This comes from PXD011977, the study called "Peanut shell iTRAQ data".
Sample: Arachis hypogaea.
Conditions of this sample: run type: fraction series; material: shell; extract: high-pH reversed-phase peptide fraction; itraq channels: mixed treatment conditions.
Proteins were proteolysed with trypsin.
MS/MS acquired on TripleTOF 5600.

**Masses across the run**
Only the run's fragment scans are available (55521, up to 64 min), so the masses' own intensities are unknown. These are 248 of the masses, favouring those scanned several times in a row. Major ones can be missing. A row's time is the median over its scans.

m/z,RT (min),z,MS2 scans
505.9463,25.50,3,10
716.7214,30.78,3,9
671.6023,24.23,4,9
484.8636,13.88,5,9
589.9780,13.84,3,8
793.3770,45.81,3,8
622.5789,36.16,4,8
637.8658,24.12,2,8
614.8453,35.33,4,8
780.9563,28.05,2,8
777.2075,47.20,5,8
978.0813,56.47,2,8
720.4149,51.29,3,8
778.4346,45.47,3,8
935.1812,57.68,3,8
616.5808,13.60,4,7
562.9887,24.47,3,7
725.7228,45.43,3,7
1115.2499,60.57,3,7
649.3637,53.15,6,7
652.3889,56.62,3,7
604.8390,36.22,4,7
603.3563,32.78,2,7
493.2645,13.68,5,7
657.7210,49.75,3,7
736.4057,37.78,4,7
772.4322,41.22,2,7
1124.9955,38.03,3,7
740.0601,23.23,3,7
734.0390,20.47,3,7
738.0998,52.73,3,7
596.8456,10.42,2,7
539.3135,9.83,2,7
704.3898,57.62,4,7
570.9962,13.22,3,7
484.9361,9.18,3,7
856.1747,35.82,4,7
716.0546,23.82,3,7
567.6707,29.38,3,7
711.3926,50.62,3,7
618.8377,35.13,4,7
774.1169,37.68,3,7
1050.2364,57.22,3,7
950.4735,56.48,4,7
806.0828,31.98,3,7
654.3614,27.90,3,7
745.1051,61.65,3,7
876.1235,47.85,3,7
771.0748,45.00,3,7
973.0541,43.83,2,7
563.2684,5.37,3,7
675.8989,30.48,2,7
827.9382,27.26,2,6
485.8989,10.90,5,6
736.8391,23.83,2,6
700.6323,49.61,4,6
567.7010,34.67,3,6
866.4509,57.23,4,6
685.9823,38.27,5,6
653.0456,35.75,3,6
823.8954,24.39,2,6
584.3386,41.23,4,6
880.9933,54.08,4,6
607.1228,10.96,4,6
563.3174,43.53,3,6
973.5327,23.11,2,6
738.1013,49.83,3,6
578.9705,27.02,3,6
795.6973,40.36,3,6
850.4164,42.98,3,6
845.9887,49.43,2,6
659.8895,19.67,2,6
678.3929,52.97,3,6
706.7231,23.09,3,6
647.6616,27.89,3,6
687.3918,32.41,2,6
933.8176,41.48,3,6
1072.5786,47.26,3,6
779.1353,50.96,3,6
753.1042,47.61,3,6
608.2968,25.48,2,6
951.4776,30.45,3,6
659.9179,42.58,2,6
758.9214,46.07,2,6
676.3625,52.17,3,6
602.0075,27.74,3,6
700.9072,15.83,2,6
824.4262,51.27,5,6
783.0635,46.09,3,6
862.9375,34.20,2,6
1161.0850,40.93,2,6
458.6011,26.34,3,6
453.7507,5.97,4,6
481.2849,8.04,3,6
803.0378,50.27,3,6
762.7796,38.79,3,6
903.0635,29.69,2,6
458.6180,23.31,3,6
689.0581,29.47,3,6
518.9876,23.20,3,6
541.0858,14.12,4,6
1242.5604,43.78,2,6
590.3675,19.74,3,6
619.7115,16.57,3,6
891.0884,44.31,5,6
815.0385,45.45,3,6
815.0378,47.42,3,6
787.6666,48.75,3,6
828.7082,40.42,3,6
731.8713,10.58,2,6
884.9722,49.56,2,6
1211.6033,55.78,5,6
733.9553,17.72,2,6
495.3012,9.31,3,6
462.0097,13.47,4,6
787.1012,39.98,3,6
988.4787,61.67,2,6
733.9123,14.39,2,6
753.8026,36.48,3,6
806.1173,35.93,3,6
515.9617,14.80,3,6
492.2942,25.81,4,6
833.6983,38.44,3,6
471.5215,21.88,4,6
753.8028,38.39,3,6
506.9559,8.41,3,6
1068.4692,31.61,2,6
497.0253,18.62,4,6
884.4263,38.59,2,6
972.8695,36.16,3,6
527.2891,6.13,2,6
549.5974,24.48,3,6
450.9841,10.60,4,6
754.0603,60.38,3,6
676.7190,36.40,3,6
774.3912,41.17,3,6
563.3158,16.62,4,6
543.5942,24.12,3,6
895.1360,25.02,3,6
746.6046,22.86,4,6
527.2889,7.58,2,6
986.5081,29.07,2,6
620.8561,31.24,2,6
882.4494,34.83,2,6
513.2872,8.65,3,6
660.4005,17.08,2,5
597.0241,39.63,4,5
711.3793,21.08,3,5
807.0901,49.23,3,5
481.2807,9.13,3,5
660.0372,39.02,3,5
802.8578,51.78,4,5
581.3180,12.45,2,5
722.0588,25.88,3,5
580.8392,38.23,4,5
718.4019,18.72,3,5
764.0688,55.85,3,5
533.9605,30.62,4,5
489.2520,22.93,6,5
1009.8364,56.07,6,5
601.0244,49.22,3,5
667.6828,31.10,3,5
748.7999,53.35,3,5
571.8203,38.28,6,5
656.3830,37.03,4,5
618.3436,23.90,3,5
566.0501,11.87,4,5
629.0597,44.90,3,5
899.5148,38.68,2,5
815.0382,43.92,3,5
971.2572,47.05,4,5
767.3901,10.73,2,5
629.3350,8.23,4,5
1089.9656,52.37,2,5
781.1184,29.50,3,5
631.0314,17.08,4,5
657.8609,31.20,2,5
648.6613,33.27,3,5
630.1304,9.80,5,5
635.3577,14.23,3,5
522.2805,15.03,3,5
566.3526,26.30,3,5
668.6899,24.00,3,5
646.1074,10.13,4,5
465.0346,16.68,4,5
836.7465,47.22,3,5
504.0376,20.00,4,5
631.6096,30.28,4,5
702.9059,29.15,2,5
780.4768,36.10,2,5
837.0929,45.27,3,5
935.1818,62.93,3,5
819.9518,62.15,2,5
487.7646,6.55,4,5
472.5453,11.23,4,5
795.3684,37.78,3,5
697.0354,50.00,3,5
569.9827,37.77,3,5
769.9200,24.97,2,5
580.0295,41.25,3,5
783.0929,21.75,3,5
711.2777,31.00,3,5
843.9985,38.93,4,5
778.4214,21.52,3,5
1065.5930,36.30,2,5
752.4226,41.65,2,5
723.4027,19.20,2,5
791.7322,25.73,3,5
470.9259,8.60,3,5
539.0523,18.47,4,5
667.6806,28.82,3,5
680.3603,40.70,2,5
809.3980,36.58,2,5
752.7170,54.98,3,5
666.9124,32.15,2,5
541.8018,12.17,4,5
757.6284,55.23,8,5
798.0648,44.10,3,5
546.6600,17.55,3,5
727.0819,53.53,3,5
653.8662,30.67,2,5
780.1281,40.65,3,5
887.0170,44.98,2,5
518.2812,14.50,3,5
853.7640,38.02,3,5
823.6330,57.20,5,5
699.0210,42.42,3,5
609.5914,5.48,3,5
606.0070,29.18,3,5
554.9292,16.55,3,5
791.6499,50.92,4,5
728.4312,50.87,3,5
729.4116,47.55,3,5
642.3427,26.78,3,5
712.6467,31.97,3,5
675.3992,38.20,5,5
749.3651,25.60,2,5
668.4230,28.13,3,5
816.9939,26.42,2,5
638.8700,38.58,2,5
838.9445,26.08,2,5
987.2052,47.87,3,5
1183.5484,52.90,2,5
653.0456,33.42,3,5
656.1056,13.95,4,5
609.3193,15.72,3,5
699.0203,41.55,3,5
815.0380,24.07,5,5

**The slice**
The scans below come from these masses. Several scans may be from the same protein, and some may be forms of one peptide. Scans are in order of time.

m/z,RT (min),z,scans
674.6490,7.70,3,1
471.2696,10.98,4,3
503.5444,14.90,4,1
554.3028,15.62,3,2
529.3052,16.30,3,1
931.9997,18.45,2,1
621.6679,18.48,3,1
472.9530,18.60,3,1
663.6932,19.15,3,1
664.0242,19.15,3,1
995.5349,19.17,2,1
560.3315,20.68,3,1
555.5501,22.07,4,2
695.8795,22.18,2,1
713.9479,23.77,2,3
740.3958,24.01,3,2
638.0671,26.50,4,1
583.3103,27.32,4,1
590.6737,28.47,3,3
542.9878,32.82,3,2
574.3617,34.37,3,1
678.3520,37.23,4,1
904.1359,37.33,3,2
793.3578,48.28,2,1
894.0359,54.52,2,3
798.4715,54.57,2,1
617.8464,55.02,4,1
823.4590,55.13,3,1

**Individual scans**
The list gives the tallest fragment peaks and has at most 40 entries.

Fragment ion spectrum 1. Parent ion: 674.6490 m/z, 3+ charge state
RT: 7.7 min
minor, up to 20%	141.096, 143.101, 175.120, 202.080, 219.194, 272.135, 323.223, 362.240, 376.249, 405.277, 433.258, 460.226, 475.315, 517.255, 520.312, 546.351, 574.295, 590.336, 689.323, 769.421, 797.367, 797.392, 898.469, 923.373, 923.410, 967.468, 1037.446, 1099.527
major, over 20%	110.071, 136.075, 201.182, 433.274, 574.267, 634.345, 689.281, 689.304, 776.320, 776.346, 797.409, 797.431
Shortlist:
1) (itraq8)-GASGGYTSNFSDGGGGGGGR | 99%
What each peak is: 175.120 y1 +R, 460.226 y6, 517.255 y7 +G, 574.267 y8 +G, 689.304 y9 +D, 776.320 y10 +S, 923.410 y11 +F, 1037.446 y12 +N, 362.240 b1 +(itraq8)-G, 433.274 b2 +A, 520.312 b3 +S, 634.345 b5 +GG, 797.409 b6 +Y, 898.469 b7 +T, 1099.527 b9 +SN, 272.135 y3-NH3, 967.468 b8-H2O, 405.277 a2, 769.421 a6, 136.075 immonium Y

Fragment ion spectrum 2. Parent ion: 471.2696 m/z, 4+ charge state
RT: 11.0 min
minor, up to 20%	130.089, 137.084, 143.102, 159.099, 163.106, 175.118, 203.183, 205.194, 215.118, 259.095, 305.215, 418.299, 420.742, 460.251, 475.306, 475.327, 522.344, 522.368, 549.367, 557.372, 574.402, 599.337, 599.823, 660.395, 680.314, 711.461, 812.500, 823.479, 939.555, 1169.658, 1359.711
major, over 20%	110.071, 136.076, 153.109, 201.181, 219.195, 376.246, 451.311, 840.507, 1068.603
Shortlist:
1) (itraq8)-LRHEVEEYAK(itraq8) | 99%
What each peak is: 451.311 y1 +K(itraq8), 522.368 y2 +A, 418.299 b1 +(itraq8)-L, 574.402 b2 +R, 711.461 b3 +H, 840.507 b4 +E, 939.555 b5 +V, 1068.603 b6 +E, 599.337 b7^2+ +E, 557.372 b2-NH3, 823.479 b4-NH3, 259.095 int(EE), 110.071 immonium H, 136.076 immonium Y, 305.215 cleaved tag

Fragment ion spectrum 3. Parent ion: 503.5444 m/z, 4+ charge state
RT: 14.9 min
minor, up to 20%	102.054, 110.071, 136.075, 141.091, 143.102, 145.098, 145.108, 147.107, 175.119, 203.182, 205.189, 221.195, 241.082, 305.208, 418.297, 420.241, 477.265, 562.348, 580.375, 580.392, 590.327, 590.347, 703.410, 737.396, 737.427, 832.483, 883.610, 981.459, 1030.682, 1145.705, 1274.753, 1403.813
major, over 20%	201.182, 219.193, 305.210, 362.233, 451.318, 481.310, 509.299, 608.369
Shortlist:
1) (itraq8)-GFVEEDFK(itraq8)K(itraq8) | 99%
What each peak is: 451.318 y1 +K(itraq8), 883.610 y2 +K(itraq8), 1030.682 y3 +F, 1145.705 y4 +D, 1274.753 y5 +E, 1403.813 y6 +E, 362.233 b1 +(itraq8)-G, 509.299 b2 +F, 608.369 b3 +V, 481.310 a2, 580.375 a3, 102.054 immonium E, 305.210 cleaved tag

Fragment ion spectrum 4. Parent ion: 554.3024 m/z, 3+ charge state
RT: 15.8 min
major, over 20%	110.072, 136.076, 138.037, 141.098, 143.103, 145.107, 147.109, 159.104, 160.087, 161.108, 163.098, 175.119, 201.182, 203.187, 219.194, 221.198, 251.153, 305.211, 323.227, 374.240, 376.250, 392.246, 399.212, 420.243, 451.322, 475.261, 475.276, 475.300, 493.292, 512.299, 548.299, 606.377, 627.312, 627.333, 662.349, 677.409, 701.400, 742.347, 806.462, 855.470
Shortlist:
1) (itraq8)-STIAELN(deam)DLHSR | 95%
What each peak is: 175.119 y1 +R, 399.212 y3 +HS, 512.299 y4 +L, 627.312 y5 +D, 742.347 y6 +N(deam), 392.246 b1 +(itraq8)-S, 493.292 b2 +T, 606.377 b3 +I, 677.409 b4 +A, 806.462 b5 +E, 475.276 b2-H2O, 548.299 precursor-H2O^3+, 110.072 immonium H, 305.211 cleaved tag

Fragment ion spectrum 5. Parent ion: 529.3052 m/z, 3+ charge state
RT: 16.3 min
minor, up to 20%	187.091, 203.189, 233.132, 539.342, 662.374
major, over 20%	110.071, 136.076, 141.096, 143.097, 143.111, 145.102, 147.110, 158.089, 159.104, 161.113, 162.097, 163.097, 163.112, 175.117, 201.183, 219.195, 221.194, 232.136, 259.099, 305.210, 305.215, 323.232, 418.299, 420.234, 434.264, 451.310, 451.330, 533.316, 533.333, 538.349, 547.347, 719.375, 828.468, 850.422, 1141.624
Shortlist:
1) (itraq8)-LEDGMVVSK(itraq8) | 99%
What each peak is: 451.310 y1 +K(itraq8), 538.349 y2 +S, 434.264 y5^2+ +MVV, 418.299 b1 +(itraq8)-L, 547.347 b2 +E, 662.374 b3 +D, 719.375 b4 +G, 850.422 b5 +M, 305.210 cleaved tag

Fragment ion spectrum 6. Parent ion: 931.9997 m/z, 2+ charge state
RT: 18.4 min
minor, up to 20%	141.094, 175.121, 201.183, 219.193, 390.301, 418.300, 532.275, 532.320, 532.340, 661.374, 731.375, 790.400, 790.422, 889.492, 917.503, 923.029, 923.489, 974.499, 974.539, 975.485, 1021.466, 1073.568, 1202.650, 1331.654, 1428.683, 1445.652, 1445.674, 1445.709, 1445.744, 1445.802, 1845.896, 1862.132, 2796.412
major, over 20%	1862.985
Shortlist:
1) (itraq8)-LNEEVGSVQAAASQR | 99%
What each peak is: 175.121 y1 +R, 532.275 y5, 731.375 y7 +QA, 974.499 y10 +GSV, 1073.568 y11 +V, 1331.654 y13 +EE, 1445.709 y14 +N, 418.300 b1 +(itraq8)-L, 532.340 b2 +N, 661.374 b3 +E, 790.422 b4 +E, 889.492 b5 +V, 1428.683 y14-NH3, 390.301 a1, 923.489 precursor-NH3^2+, 1862.985 precursor

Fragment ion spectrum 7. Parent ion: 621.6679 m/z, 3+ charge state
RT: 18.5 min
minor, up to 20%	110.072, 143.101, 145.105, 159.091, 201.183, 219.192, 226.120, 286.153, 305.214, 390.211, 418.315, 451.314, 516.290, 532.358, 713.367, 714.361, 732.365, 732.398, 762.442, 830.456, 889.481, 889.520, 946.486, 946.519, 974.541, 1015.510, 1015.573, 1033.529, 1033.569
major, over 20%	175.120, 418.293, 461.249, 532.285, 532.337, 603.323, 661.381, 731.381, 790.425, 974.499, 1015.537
The same neutral mass as scan 6, in a different charge state and at about the same time. Shared peaks include scan 6's b2, b3, b4, b5, y1, y5, y7 and y10.
Shortlist:
1) (itraq8)-LNEEVGSVQAAASQR | 99%
What each peak is: 175.120 y1 +R, 390.211 y3 +SQ, 461.249 y4 +A, 532.285 y5 +A, 603.323 y6 +A, 731.381 y7 +Q, 830.456 y8 +V, 974.499 y10 +GS, 418.293 b1 +(itraq8)-L, 532.337 b2 +N, 661.381 b3 +E, 790.425 b4 +E, 889.481 b5 +V, 946.519 b6 +G, 1033.529 b7 +S, 286.153 y2-NH3, 713.367 y7-H2O, 714.361 y7-NH3, 1015.537 b7-H2O, 305.214 cleaved tag

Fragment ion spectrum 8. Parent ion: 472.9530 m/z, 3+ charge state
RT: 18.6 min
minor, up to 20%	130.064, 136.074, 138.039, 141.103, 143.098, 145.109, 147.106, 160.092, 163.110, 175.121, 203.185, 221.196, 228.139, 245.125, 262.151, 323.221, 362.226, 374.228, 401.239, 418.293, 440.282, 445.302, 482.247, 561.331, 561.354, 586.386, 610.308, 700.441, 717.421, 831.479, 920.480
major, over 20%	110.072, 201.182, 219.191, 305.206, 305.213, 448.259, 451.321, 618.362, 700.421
Shortlist:
1) (itraq8)-PAINVGLSVSR | 80%
2) (itraq8)-PAINVGISVSR | 15%
What each peak is for the leading candidate: 175.121 y1 +R, 262.151 y2 +S, 448.259 y4 +SV, 561.331 y5 +L, 618.362 y6 +G, 717.421 y7 +V, 831.479 y8 +N, 586.386 b3 +(itraq8)-PAI, 700.421 b4 +N, 245.125 y2-NH3, 445.302 a2, 305.213 cleaved tag

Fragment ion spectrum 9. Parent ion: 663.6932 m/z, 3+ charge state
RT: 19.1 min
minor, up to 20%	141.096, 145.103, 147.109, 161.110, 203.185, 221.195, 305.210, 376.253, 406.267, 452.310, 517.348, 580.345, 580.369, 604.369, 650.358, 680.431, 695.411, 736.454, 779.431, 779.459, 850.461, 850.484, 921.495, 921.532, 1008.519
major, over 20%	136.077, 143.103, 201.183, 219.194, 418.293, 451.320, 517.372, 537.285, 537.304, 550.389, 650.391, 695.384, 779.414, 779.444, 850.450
Shortlist:
1) (itraq8)-TMIEAASSSLNEK(itraq8) | 90%
What each peak is: 451.320 y1 +K(itraq8), 580.369 y2 +E, 406.267 b1 +(itraq8)-T, 537.304 b2 +M, 650.391 b3 +I, 779.431 b4 +E, 850.461 b5 +A, 921.495 b6 +A, 1008.519 b7 +S

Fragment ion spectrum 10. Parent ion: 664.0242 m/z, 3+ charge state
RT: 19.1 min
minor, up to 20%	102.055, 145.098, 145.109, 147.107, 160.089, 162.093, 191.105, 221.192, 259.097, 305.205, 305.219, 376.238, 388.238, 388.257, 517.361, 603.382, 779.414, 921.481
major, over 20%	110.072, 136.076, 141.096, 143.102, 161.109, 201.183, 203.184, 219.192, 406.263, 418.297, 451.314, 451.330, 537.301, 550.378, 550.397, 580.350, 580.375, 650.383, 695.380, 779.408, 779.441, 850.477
Against scan 9, the neutral mass is about 0.99 Da heavier. Shared peaks include that scan's b1, b2, b3, b4, b5, b6 and y1.
Shortlist:
1) (itraq8)-TMIEAASSSLN(deam)EK(itraq8) | 98%
What each peak is: 451.314 y1 +K(itraq8), 580.350 y2 +E, 695.380 y3 +N(deam), 406.263 b1 +(itraq8)-T, 537.301 b2 +M, 650.383 b3 +I, 779.414 b4 +E, 850.477 b5 +A, 921.481 b6 +A, 102.055 immonium E

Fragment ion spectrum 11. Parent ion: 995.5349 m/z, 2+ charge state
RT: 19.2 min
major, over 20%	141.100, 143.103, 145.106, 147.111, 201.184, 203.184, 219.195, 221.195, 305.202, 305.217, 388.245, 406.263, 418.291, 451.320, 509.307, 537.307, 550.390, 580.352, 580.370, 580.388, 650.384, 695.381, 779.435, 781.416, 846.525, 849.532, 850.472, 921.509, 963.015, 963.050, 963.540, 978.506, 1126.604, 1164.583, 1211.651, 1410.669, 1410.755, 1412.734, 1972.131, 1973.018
Same neutral mass as scan 10, in a different charge state and at about the same time. The peaks in common include scan 10's b1, b2, b3, b5, y1 and y3.
Shortlist:
1) (itraq8)-TMIEAASSSLN(deam)EK(itraq8) | 99%
What each peak is: 451.320 y1 +K(itraq8), 580.370 y2 +E, 695.381 y3 +N(deam), 1211.651 y9, 406.263 b1 +(itraq8)-T, 537.307 b2 +M, 650.384 b3 +I, 779.435 b4 +E, 850.472 b5 +A, 921.509 b6 +A, 1164.583 b9-H2O, 509.307 a2, 305.217 cleaved tag

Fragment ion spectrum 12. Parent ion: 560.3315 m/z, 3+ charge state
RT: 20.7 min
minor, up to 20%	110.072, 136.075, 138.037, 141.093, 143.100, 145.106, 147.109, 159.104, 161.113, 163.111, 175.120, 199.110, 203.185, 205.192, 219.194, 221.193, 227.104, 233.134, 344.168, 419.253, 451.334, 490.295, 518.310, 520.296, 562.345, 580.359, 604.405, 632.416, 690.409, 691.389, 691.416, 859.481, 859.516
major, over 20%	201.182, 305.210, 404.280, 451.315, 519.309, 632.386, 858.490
Shortlist:
1) (itraq8)-VDLPELQEK(itraq8) | 99%
What each peak is: 451.315 y1 +K(itraq8), 580.359 y2 +E, 404.280 b1 +(itraq8)-V, 519.309 b2 +D, 632.386 b3 +L, 858.490 b5 +PE, 562.345 y2-H2O, 690.409 y3-H2O, 691.389 y3-NH3, 604.405 a3, 227.104 int(PE), 305.210 cleaved tag

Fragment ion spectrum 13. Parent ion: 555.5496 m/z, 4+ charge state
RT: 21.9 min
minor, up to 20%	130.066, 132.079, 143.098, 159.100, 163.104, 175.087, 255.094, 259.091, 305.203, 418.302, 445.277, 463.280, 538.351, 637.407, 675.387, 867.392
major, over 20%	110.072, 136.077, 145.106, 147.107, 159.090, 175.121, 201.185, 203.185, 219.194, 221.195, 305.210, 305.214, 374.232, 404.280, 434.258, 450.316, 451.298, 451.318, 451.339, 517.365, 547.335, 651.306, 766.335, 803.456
Shortlist:
1) (itraq8)-EIQAGEM(ox)VEFASGVK(itraq8) | 90%
What each peak is: 451.318 y1 +K(itraq8), 434.258 b1 +(itraq8)-E, 547.335 b2 +I, 675.387 b3 +Q, 803.456 b5 +AG, 374.232 y5-H2O^2+, 305.214 cleaved tag

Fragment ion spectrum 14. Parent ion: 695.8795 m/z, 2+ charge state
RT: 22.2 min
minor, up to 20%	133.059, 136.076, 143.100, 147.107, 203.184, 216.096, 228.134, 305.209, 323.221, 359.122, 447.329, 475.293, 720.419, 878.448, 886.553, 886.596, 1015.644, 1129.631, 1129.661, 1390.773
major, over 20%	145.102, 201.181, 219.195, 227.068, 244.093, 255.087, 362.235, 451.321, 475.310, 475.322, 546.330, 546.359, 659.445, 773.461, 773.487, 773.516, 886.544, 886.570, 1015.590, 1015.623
Shortlist:
1) (itraq8)-GIALNLENEN | 99%
What each peak is: 133.059 y1 +N, 362.235 b1 +(itraq8)-G, 475.322 b2 +I, 546.359 b3 +A, 659.445 b4 +L, 773.487 b5 +N, 886.570 b6 +L, 1015.623 b7 +E, 1129.661 b8 +N, 244.093 y2-H2O, 359.122 y3-NH3, 447.329 a2, 228.134 int(LN)

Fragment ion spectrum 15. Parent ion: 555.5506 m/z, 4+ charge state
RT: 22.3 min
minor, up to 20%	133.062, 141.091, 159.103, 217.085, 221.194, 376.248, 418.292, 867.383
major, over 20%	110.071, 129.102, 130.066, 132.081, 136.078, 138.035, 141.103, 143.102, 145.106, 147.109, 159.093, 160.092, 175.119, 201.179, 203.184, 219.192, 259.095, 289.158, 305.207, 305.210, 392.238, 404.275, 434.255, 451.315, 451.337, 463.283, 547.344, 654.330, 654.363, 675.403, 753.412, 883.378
Same precursor as scan 13 and at about the same time. The peaks in common include that scan's b1, b2, b3 and y1.
Shortlist:
1) (itraq8)-EIQAGEM(ox)VEFASGVK(itraq8) | 90%
What each peak is: 451.315 y1 +K(itraq8), 434.255 b1 +(itraq8)-E, 547.344 b2 +I, 675.403 b3 +Q

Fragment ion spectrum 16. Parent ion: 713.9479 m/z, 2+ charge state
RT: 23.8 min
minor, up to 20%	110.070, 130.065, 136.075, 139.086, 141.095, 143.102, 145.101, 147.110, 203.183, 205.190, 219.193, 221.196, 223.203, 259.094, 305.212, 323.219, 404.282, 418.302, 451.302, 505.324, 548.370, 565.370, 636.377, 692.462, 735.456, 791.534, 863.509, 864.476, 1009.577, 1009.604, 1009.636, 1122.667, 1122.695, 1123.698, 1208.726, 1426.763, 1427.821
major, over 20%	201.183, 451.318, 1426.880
Shortlist:
1) (itraq8)-LSMVQLK(itraq8) | 90%
What each peak is: 451.318 y1 +K(itraq8), 692.462 y3 +QL, 791.534 y4 +V, 1009.604 y6 +SM, 418.302 b1 +(itraq8)-L, 505.324 b2 +S, 636.377 b3 +M, 863.509 b5 +VQ, 305.212 cleaved tag

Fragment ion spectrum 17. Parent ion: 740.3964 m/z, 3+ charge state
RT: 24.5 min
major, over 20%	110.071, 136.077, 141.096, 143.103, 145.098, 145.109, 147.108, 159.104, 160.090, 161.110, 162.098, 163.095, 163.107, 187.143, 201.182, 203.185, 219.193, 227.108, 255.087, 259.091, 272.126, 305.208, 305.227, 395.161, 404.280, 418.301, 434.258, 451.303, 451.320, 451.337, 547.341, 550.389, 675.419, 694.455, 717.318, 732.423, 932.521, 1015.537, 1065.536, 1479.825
Same neutral mass as scan 13, at another charge, but 3 min later. The peaks in common include scan 13's b1, b2 and y1.
Shortlist:
1) (itraq8)-EIQAGEM(ox)VEFASGVK(itraq8) | 90%
What each peak is: 451.320 y1 +K(itraq8), 550.389 y2 +V, 434.258 b1 +(itraq8)-E, 547.341 b2 +I, 1015.537 b7-CH4SO

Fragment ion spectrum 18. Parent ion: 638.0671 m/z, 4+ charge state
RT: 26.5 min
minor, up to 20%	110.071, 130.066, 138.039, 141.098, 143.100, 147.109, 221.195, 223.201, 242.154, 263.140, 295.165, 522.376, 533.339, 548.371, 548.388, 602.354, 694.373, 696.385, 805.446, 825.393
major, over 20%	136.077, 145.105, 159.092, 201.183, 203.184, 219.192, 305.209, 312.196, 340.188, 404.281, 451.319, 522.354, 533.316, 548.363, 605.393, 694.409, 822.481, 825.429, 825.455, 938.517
Shortlist:
1) (itraq8)-VEYELWTNSNDEC(cam)GPK(itraq8) | 99%
What each peak is: 451.319 y1 +K(itraq8), 548.371 y2 +P, 605.393 y3 +G, 404.281 b1 +(itraq8)-V, 533.316 b2 +E, 696.385 b3 +Y, 825.429 b4 +E, 938.517 b5 +L, 136.077 immonium Y, 159.092 immonium W

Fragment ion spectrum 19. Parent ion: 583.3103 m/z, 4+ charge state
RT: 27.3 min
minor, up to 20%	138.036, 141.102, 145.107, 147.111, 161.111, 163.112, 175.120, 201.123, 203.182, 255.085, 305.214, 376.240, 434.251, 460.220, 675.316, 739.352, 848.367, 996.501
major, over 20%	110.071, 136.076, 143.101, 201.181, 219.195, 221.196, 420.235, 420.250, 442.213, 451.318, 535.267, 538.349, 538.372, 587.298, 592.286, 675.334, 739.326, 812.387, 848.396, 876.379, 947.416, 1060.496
Shortlist:
1) (itraq8)-DN(deam)GM(ox)HALIIYDDLSK(itraq8) | 98%
What each peak is: 451.318 y1 +K(itraq8), 538.349 y2 +S, 420.235 b1 +(itraq8)-D, 535.267 b2 +N(deam), 592.286 b3 +G, 739.326 b4 +M(ox), 876.379 b5 +H, 947.416 b6 +A, 1060.496 b7 +L, 587.298 b8^2+ +I, 812.387 b5-CH4SO, 996.501 b7-CH4SO, 201.123 int(LS), 110.071 immonium H, 136.076 immonium Y, 305.214 cleaved tag

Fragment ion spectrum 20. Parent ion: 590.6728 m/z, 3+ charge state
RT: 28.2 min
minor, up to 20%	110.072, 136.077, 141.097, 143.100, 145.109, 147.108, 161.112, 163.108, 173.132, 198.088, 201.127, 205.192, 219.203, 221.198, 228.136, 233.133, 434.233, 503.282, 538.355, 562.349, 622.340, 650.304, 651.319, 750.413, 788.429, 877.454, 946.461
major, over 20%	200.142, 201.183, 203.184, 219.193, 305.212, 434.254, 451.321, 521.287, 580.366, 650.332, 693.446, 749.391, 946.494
Shortlist:
1) (itraq8)-ESEVQSLLEK(itraq8) | 99%
What each peak is: 451.321 y1 +K(itraq8), 580.366 y2 +E, 693.446 y3 +L, 434.254 b1 +(itraq8)-E, 521.287 b2 +S, 650.332 b3 +E, 749.391 b4 +V, 877.454 b5 +Q, 562.349 y2-H2O, 503.282 b2-H2O, 946.494 b6-H2O, 622.340 a3, 228.136 int(VQ), 305.212 cleaved tag

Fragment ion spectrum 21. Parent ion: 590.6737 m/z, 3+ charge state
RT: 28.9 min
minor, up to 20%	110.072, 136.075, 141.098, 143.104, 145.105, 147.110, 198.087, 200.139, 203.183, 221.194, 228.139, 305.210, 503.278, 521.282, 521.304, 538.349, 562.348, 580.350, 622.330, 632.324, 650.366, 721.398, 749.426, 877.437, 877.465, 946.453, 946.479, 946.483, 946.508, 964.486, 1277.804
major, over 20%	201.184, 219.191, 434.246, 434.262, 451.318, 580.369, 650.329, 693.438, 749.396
Same precursor as scan 20. The peaks in common include scan 20's b1, b2, b3, b4, b5, y1, y2 and y3.
Shortlist:
1) (itraq8)-ESEVQSLLEK(itraq8) | 99%
What each peak is: 451.318 y1 +K(itraq8), 580.369 y2 +E, 693.438 y3 +L, 434.262 b1 +(itraq8)-E, 521.282 b2 +S, 650.329 b3 +E, 749.396 b4 +V, 877.465 b5 +Q, 964.486 b6 +S, 562.348 y2-H2O, 503.278 b2-H2O, 632.324 b3-H2O, 946.479 b6-H2O, 622.330 a3, 721.398 a4, 305.210 cleaved tag

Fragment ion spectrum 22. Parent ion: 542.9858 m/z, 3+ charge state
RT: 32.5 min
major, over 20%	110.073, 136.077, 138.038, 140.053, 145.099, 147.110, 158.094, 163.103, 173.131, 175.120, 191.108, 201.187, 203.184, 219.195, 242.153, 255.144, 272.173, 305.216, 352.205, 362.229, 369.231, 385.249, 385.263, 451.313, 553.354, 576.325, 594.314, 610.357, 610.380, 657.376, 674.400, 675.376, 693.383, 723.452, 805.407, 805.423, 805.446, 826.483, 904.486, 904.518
Shortlist:
1) (itraq8)-TGGLGDVLGALPPR | 99%
What each peak is: 175.120 y1 +R, 272.173 y2 +P, 369.231 y3 +P, 553.354 y5 +AL, 610.357 y6 +G, 723.452 y7 +L, 362.229 y7^2+, 805.446 b6, 904.518 b7 +V, 158.094 y1-NH3, 255.144 y2-NH3, 352.205 y3-NH3, 242.153 int(LGA), 305.216 cleaved tag

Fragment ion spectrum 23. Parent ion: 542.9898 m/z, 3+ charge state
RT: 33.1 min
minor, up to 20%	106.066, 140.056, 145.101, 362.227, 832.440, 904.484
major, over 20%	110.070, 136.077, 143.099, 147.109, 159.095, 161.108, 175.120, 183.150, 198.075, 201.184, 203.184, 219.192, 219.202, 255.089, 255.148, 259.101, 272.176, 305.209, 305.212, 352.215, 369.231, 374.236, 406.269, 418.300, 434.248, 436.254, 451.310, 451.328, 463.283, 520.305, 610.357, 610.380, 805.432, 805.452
Same precursor as scan 22. Shared peaks include that scan's b6, y1, y2, y3, y6 and y7^2+.
Shortlist:
1) (itraq8)-TGGLGDVLGALPPR | 99%
What each peak is: 175.120 y1 +R, 272.176 y2 +P, 369.231 y3 +P, 610.357 y6 +GAL, 362.227 y7^2+ +L, 463.283 b2 +(itraq8)-TG, 520.305 b3 +G, 805.432 b6 +LGD, 255.148 y2-NH3, 305.212 cleaved tag

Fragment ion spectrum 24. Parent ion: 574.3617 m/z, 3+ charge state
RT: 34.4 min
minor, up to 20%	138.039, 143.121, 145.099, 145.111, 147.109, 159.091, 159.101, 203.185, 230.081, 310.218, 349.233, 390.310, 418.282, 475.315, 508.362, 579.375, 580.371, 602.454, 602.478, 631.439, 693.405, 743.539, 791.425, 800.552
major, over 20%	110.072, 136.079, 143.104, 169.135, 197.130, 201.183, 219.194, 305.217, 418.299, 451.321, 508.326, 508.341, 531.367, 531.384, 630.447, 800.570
Shortlist:
1) (itraq8)-ILVLGLDNAGK(itraq8) | 99%
What each peak is: 451.321 y1 +K(itraq8), 508.341 y2 +G, 579.375 y3 +A, 418.299 b1 +(itraq8)-I, 531.384 b2 +L, 630.447 b3 +V, 743.539 b4 +L, 800.552 b5 +G, 791.425 y5-NH3, 602.454 a3

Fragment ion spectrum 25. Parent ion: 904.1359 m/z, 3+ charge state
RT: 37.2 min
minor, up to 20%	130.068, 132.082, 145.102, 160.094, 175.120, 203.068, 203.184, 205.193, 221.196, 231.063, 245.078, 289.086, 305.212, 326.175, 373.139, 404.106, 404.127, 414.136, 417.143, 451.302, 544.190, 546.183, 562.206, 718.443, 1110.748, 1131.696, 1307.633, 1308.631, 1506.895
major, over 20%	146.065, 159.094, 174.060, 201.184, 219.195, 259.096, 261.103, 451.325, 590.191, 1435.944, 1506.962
Shortlist:
1) (ac)-MDDWEDEQIAPIDLNK(itraq8)K(itraq8) | 90%
What each peak is: 451.325 y1 +K(itraq8), 1110.748 y4 +LNK(itraq8), 1506.962 y8, 174.060 b1 +(ac)-M, 289.086 b2 +D, 404.106 b3 +D, 590.191 b4 +W, 146.065 a1, 373.139 int(DEQ), 417.143 int(DDW), 546.183 int(DDWE), 159.094 immonium W, 305.212 cleaved tag

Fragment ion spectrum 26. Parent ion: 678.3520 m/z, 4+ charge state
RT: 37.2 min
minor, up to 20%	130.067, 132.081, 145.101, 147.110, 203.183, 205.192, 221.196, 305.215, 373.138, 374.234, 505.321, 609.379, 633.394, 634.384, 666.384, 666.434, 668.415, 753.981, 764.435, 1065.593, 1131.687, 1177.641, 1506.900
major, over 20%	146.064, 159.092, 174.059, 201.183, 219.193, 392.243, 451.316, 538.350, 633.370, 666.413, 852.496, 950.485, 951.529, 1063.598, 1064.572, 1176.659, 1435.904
Shortlist:
1) (ac)-MDDWEDEQIAPIDLNK(itraq8)K(itraq8) | 90%
What each peak is: 451.316 y1 +K(itraq8), 1435.904 y7, 753.981 y8^2+ +A, 174.059 b1 +(ac)-M, 146.064 a1, 373.138 int(DEQ), 159.092 immonium W, 305.215 cleaved tag

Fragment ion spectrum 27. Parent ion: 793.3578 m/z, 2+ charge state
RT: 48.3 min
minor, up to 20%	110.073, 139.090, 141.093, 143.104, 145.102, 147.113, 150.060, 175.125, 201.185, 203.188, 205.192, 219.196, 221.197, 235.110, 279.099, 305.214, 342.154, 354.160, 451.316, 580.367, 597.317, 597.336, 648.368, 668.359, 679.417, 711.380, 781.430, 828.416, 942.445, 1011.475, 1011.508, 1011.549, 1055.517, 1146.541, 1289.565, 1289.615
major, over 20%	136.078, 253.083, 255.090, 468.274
Shortlist:
1) (itraq8)-YEALDDYDFM | 99%
What each peak is: 150.060 y1 +M, 468.274 b1 +(itraq8)-Y, 597.317 b2 +E, 668.359 b3 +A, 781.430 b4 +L, 1011.508 b6 +DD, 1289.565 b8 +YD, 136.078 immonium Y, 305.214 cleaved tag

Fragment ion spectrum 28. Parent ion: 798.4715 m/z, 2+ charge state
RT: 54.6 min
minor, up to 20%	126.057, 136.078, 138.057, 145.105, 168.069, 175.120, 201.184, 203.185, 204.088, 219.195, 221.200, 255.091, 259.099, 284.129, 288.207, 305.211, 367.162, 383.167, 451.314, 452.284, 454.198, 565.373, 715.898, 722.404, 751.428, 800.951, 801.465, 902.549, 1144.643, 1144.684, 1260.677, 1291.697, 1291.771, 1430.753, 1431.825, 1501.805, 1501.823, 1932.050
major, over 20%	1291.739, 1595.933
Shortlist:
1) (itraq8)-FIETALLSELR | 90%
What each peak is: 175.120 y1 +R, 288.207 y2 +L, 902.549 y8, 1144.643 y10 +IE, 452.284 b1 +(itraq8)-F, 565.373 b2 +I

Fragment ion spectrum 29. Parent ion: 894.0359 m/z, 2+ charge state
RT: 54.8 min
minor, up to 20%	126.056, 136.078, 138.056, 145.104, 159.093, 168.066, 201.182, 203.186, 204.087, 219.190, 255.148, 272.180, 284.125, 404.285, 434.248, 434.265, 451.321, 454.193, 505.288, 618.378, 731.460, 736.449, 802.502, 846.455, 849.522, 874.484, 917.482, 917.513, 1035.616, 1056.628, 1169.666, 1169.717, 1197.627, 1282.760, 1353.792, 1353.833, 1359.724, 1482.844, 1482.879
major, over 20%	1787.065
Shortlist:
1) (itraq8)-EALIAITVAESLPR | 90%
What each peak is: 1169.666 y11, 1282.760 y12 +L, 1353.792 y13 +A, 434.248 b1 +(itraq8)-E, 505.288 b2 +A, 618.378 b3 +L, 731.460 b4 +I, 802.502 b5 +A, 255.148 y2-NH3

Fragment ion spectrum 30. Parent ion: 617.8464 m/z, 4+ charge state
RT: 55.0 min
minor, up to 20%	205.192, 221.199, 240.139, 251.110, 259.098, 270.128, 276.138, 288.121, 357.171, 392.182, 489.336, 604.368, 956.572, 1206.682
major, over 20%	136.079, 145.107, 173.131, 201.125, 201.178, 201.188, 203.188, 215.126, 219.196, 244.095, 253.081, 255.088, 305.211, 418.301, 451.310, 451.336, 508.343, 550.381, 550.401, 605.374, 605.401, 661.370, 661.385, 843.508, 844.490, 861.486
Shortlist:
1) (itraq8)-LADGISLYSIATDMYVK(itraq8) | 99%
What each peak is: 451.310 y1 +K(itraq8), 550.381 y2 +V, 844.490 y4 +MY, 418.301 b1 +(itraq8)-L, 489.336 b2 +A, 604.368 b3 +D, 661.385 b4 +G, 861.486 b6 +IS, 956.572 b7-H2O, 1206.682 b9-H2O, 244.095 int(ADG), 288.121 int(ATD), 136.079 immonium Y, 305.211 cleaved tag

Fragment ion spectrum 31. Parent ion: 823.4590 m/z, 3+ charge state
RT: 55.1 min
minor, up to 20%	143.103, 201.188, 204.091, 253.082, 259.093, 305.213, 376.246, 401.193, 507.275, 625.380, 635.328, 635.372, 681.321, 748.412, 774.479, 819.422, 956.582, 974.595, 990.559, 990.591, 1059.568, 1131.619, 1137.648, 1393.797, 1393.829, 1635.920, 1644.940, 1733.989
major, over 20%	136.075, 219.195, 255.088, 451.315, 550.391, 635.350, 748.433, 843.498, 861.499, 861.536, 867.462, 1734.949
The same neutral mass as scan 30, at another charge and at about the same time. The peaks in common include scan 30's b6, y1 and y2.
Shortlist:
1) (itraq8)-LADGISLYSIATDMYVK(itraq8) | 90%
What each peak is: 451.315 y1 +K(itraq8), 550.391 y2 +V, 1131.619 y7, 774.479 b5, 861.499 b6 +S, 974.595 b7 +L, 1137.648 b8 +Y, 843.498 b6-H2O, 956.582 b7-H2O, 136.075 immonium Y, 305.213 cleaved tag

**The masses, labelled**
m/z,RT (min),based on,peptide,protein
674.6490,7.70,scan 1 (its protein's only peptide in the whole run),(itraq8)-GASGGYTSNFSDGGGGGGGR,GBF-interacting protein 1 N-terminal domain-containing protein (A0A445C2Z9) (rests on one peptide)
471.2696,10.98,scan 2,(itraq8)-LRHEVEEYAK(itraq8),Serine hydroxymethyltransferase (A0A445CGM8)
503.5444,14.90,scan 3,(itraq8)-GFVEEDFK(itraq8)K(itraq8),Serine hydroxymethyltransferase (A0A445CGM8)
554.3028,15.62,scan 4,(itraq8)-STIAELN(deam)DLHSR,WIT1/2 N-terminal helical bundle domain-containing protein (A0A445E2K3)
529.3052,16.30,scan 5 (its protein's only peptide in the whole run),(itraq8)-LEDGMVVSK(itraq8),peptidylprolyl isomerase (A0A445AAR8) (rests on one peptide)
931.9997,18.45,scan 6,(itraq8)-LNEEVGSVQAAASQR,WIT1/2 N-terminal helical bundle domain-containing protein (A0A445E2K3)
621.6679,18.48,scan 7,(itraq8)-LNEEVGSVQAAASQR,WIT1/2 N-terminal helical bundle domain-containing protein (A0A445E2K3)
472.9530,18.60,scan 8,(itraq8)-PAINVGLSVSR (I or L uncertain),atp1
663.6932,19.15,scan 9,(itraq8)-TMIEAASSSLNEK(itraq8),WIT1/2 N-terminal helical bundle domain-containing protein (A0A445E2K3)
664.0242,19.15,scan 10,(itraq8)-TMIEAASSSLN(deam)EK(itraq8),WIT1/2 N-terminal helical bundle domain-containing protein (A0A445E2K3)
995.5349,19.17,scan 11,(itraq8)-TMIEAASSSLN(deam)EK(itraq8),WIT1/2 N-terminal helical bundle domain-containing protein (A0A445E2K3)
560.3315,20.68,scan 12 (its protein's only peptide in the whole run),(itraq8)-VDLPELQEK(itraq8),hydroxyacylglutathione hydrolase (A0A445B630) (rests on one peptide)
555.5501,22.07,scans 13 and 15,(itraq8)-EIQAGEM(ox)VEFASGVK(itraq8),atp1
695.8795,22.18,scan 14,(itraq8)-GIALNLENEN,atp1
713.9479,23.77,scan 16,(itraq8)-LSMVQLK(itraq8),Eukaryotic translation initiation factor 3 subunit J (A0A444YYT7)
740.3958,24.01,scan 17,(itraq8)-EIQAGEM(ox)VEFASGVK(itraq8),atp1
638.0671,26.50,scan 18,(itraq8)-VEYELWTNSNDEC(cam)GPK(itraq8),EGF-like calcium-binding domain-containing protein (A0A444ZKV4)
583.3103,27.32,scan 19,(itraq8)-DN(deam)GM(ox)HALIIYDDLSK(itraq8),atp1
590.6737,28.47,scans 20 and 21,(itraq8)-ESEVQSLLEK(itraq8),WIT1/2 N-terminal helical bundle domain-containing protein (A0A445E2K3)
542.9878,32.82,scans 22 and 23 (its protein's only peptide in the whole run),(itraq8)-TGGLGDVLGALPPR,"Starch synthase, chloroplastic/amyloplastic (A0A444XNZ2) (rests on one peptide)"
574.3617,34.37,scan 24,(itraq8)-ILVLGLDNAGK(itraq8),ADP-ribosylation factor (A0A445AV70)
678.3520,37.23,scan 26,(ac)-MDDWEDEQIAPIDLNK(itraq8)K(itraq8),Eukaryotic translation initiation factor 3 subunit J (A0A444YYT7)
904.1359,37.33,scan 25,(ac)-MDDWEDEQIAPIDLNK(itraq8)K(itraq8),Eukaryotic translation initiation factor 3 subunit J (A0A444YYT7)
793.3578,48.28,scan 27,(itraq8)-YEALDDYDFM,Eukaryotic translation initiation factor 3 subunit J (A0A444YYT7)
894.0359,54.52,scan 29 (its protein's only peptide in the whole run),(itraq8)-EALIAITVAESLPR,Ubiquitin thioesterase OTU (A0A445EB07) (rests on one peptide)
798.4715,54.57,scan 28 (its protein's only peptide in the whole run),(itraq8)-FIETALLSELR,Protein ECERIFERUM 7 (A0A445D6L4) (rests on one peptide)
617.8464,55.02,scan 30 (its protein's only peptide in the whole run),(itraq8)-LADGISLYSIATDMYVK(itraq8),DEAD-box ATP-dependent RNA helicase (A0A444YEL8) (rests on one peptide)
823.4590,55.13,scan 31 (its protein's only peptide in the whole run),(itraq8)-LADGISLYSIATDMYVK(itraq8),DEAD-box ATP-dependent RNA helicase (A0A444YEL8) (rests on one peptide)

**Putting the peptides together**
- Scans 2 and 3: 2 peptides of Serine hydroxymethyltransferase (Ahy_A07g036655, A0A445CGM8). These scans cover residues 431-439 and 482-491 of its 507 residues.
- Scans 4, 6, 7, 9, 10, 11, 20 and 21: 4 peptides of WIT1/2 N-terminal helical bundle domain-containing protein (Ahy_A03g016214, A0A445E2K3). These scans cover residues 705-717, 810-819, 916-927 and 1167-1181 of its 1357 residues.
- Scans 8, 13, 14, 15, 17 and 19: 4 peptides of ATP synthase subunit alpha (atp1, A0A8F2YUP9). These scans cover residues 48-72, 262-276 and 366-376 of its 507 residues.
- Scans 16, 25, 26 and 27: 3 peptides of Eukaryotic translation initiation factor 3 subunit J (Ahy_B05g074405, A0A444YYT7). These scans cover residues 1-17, 159-165 and 218-227 of its 227 residues.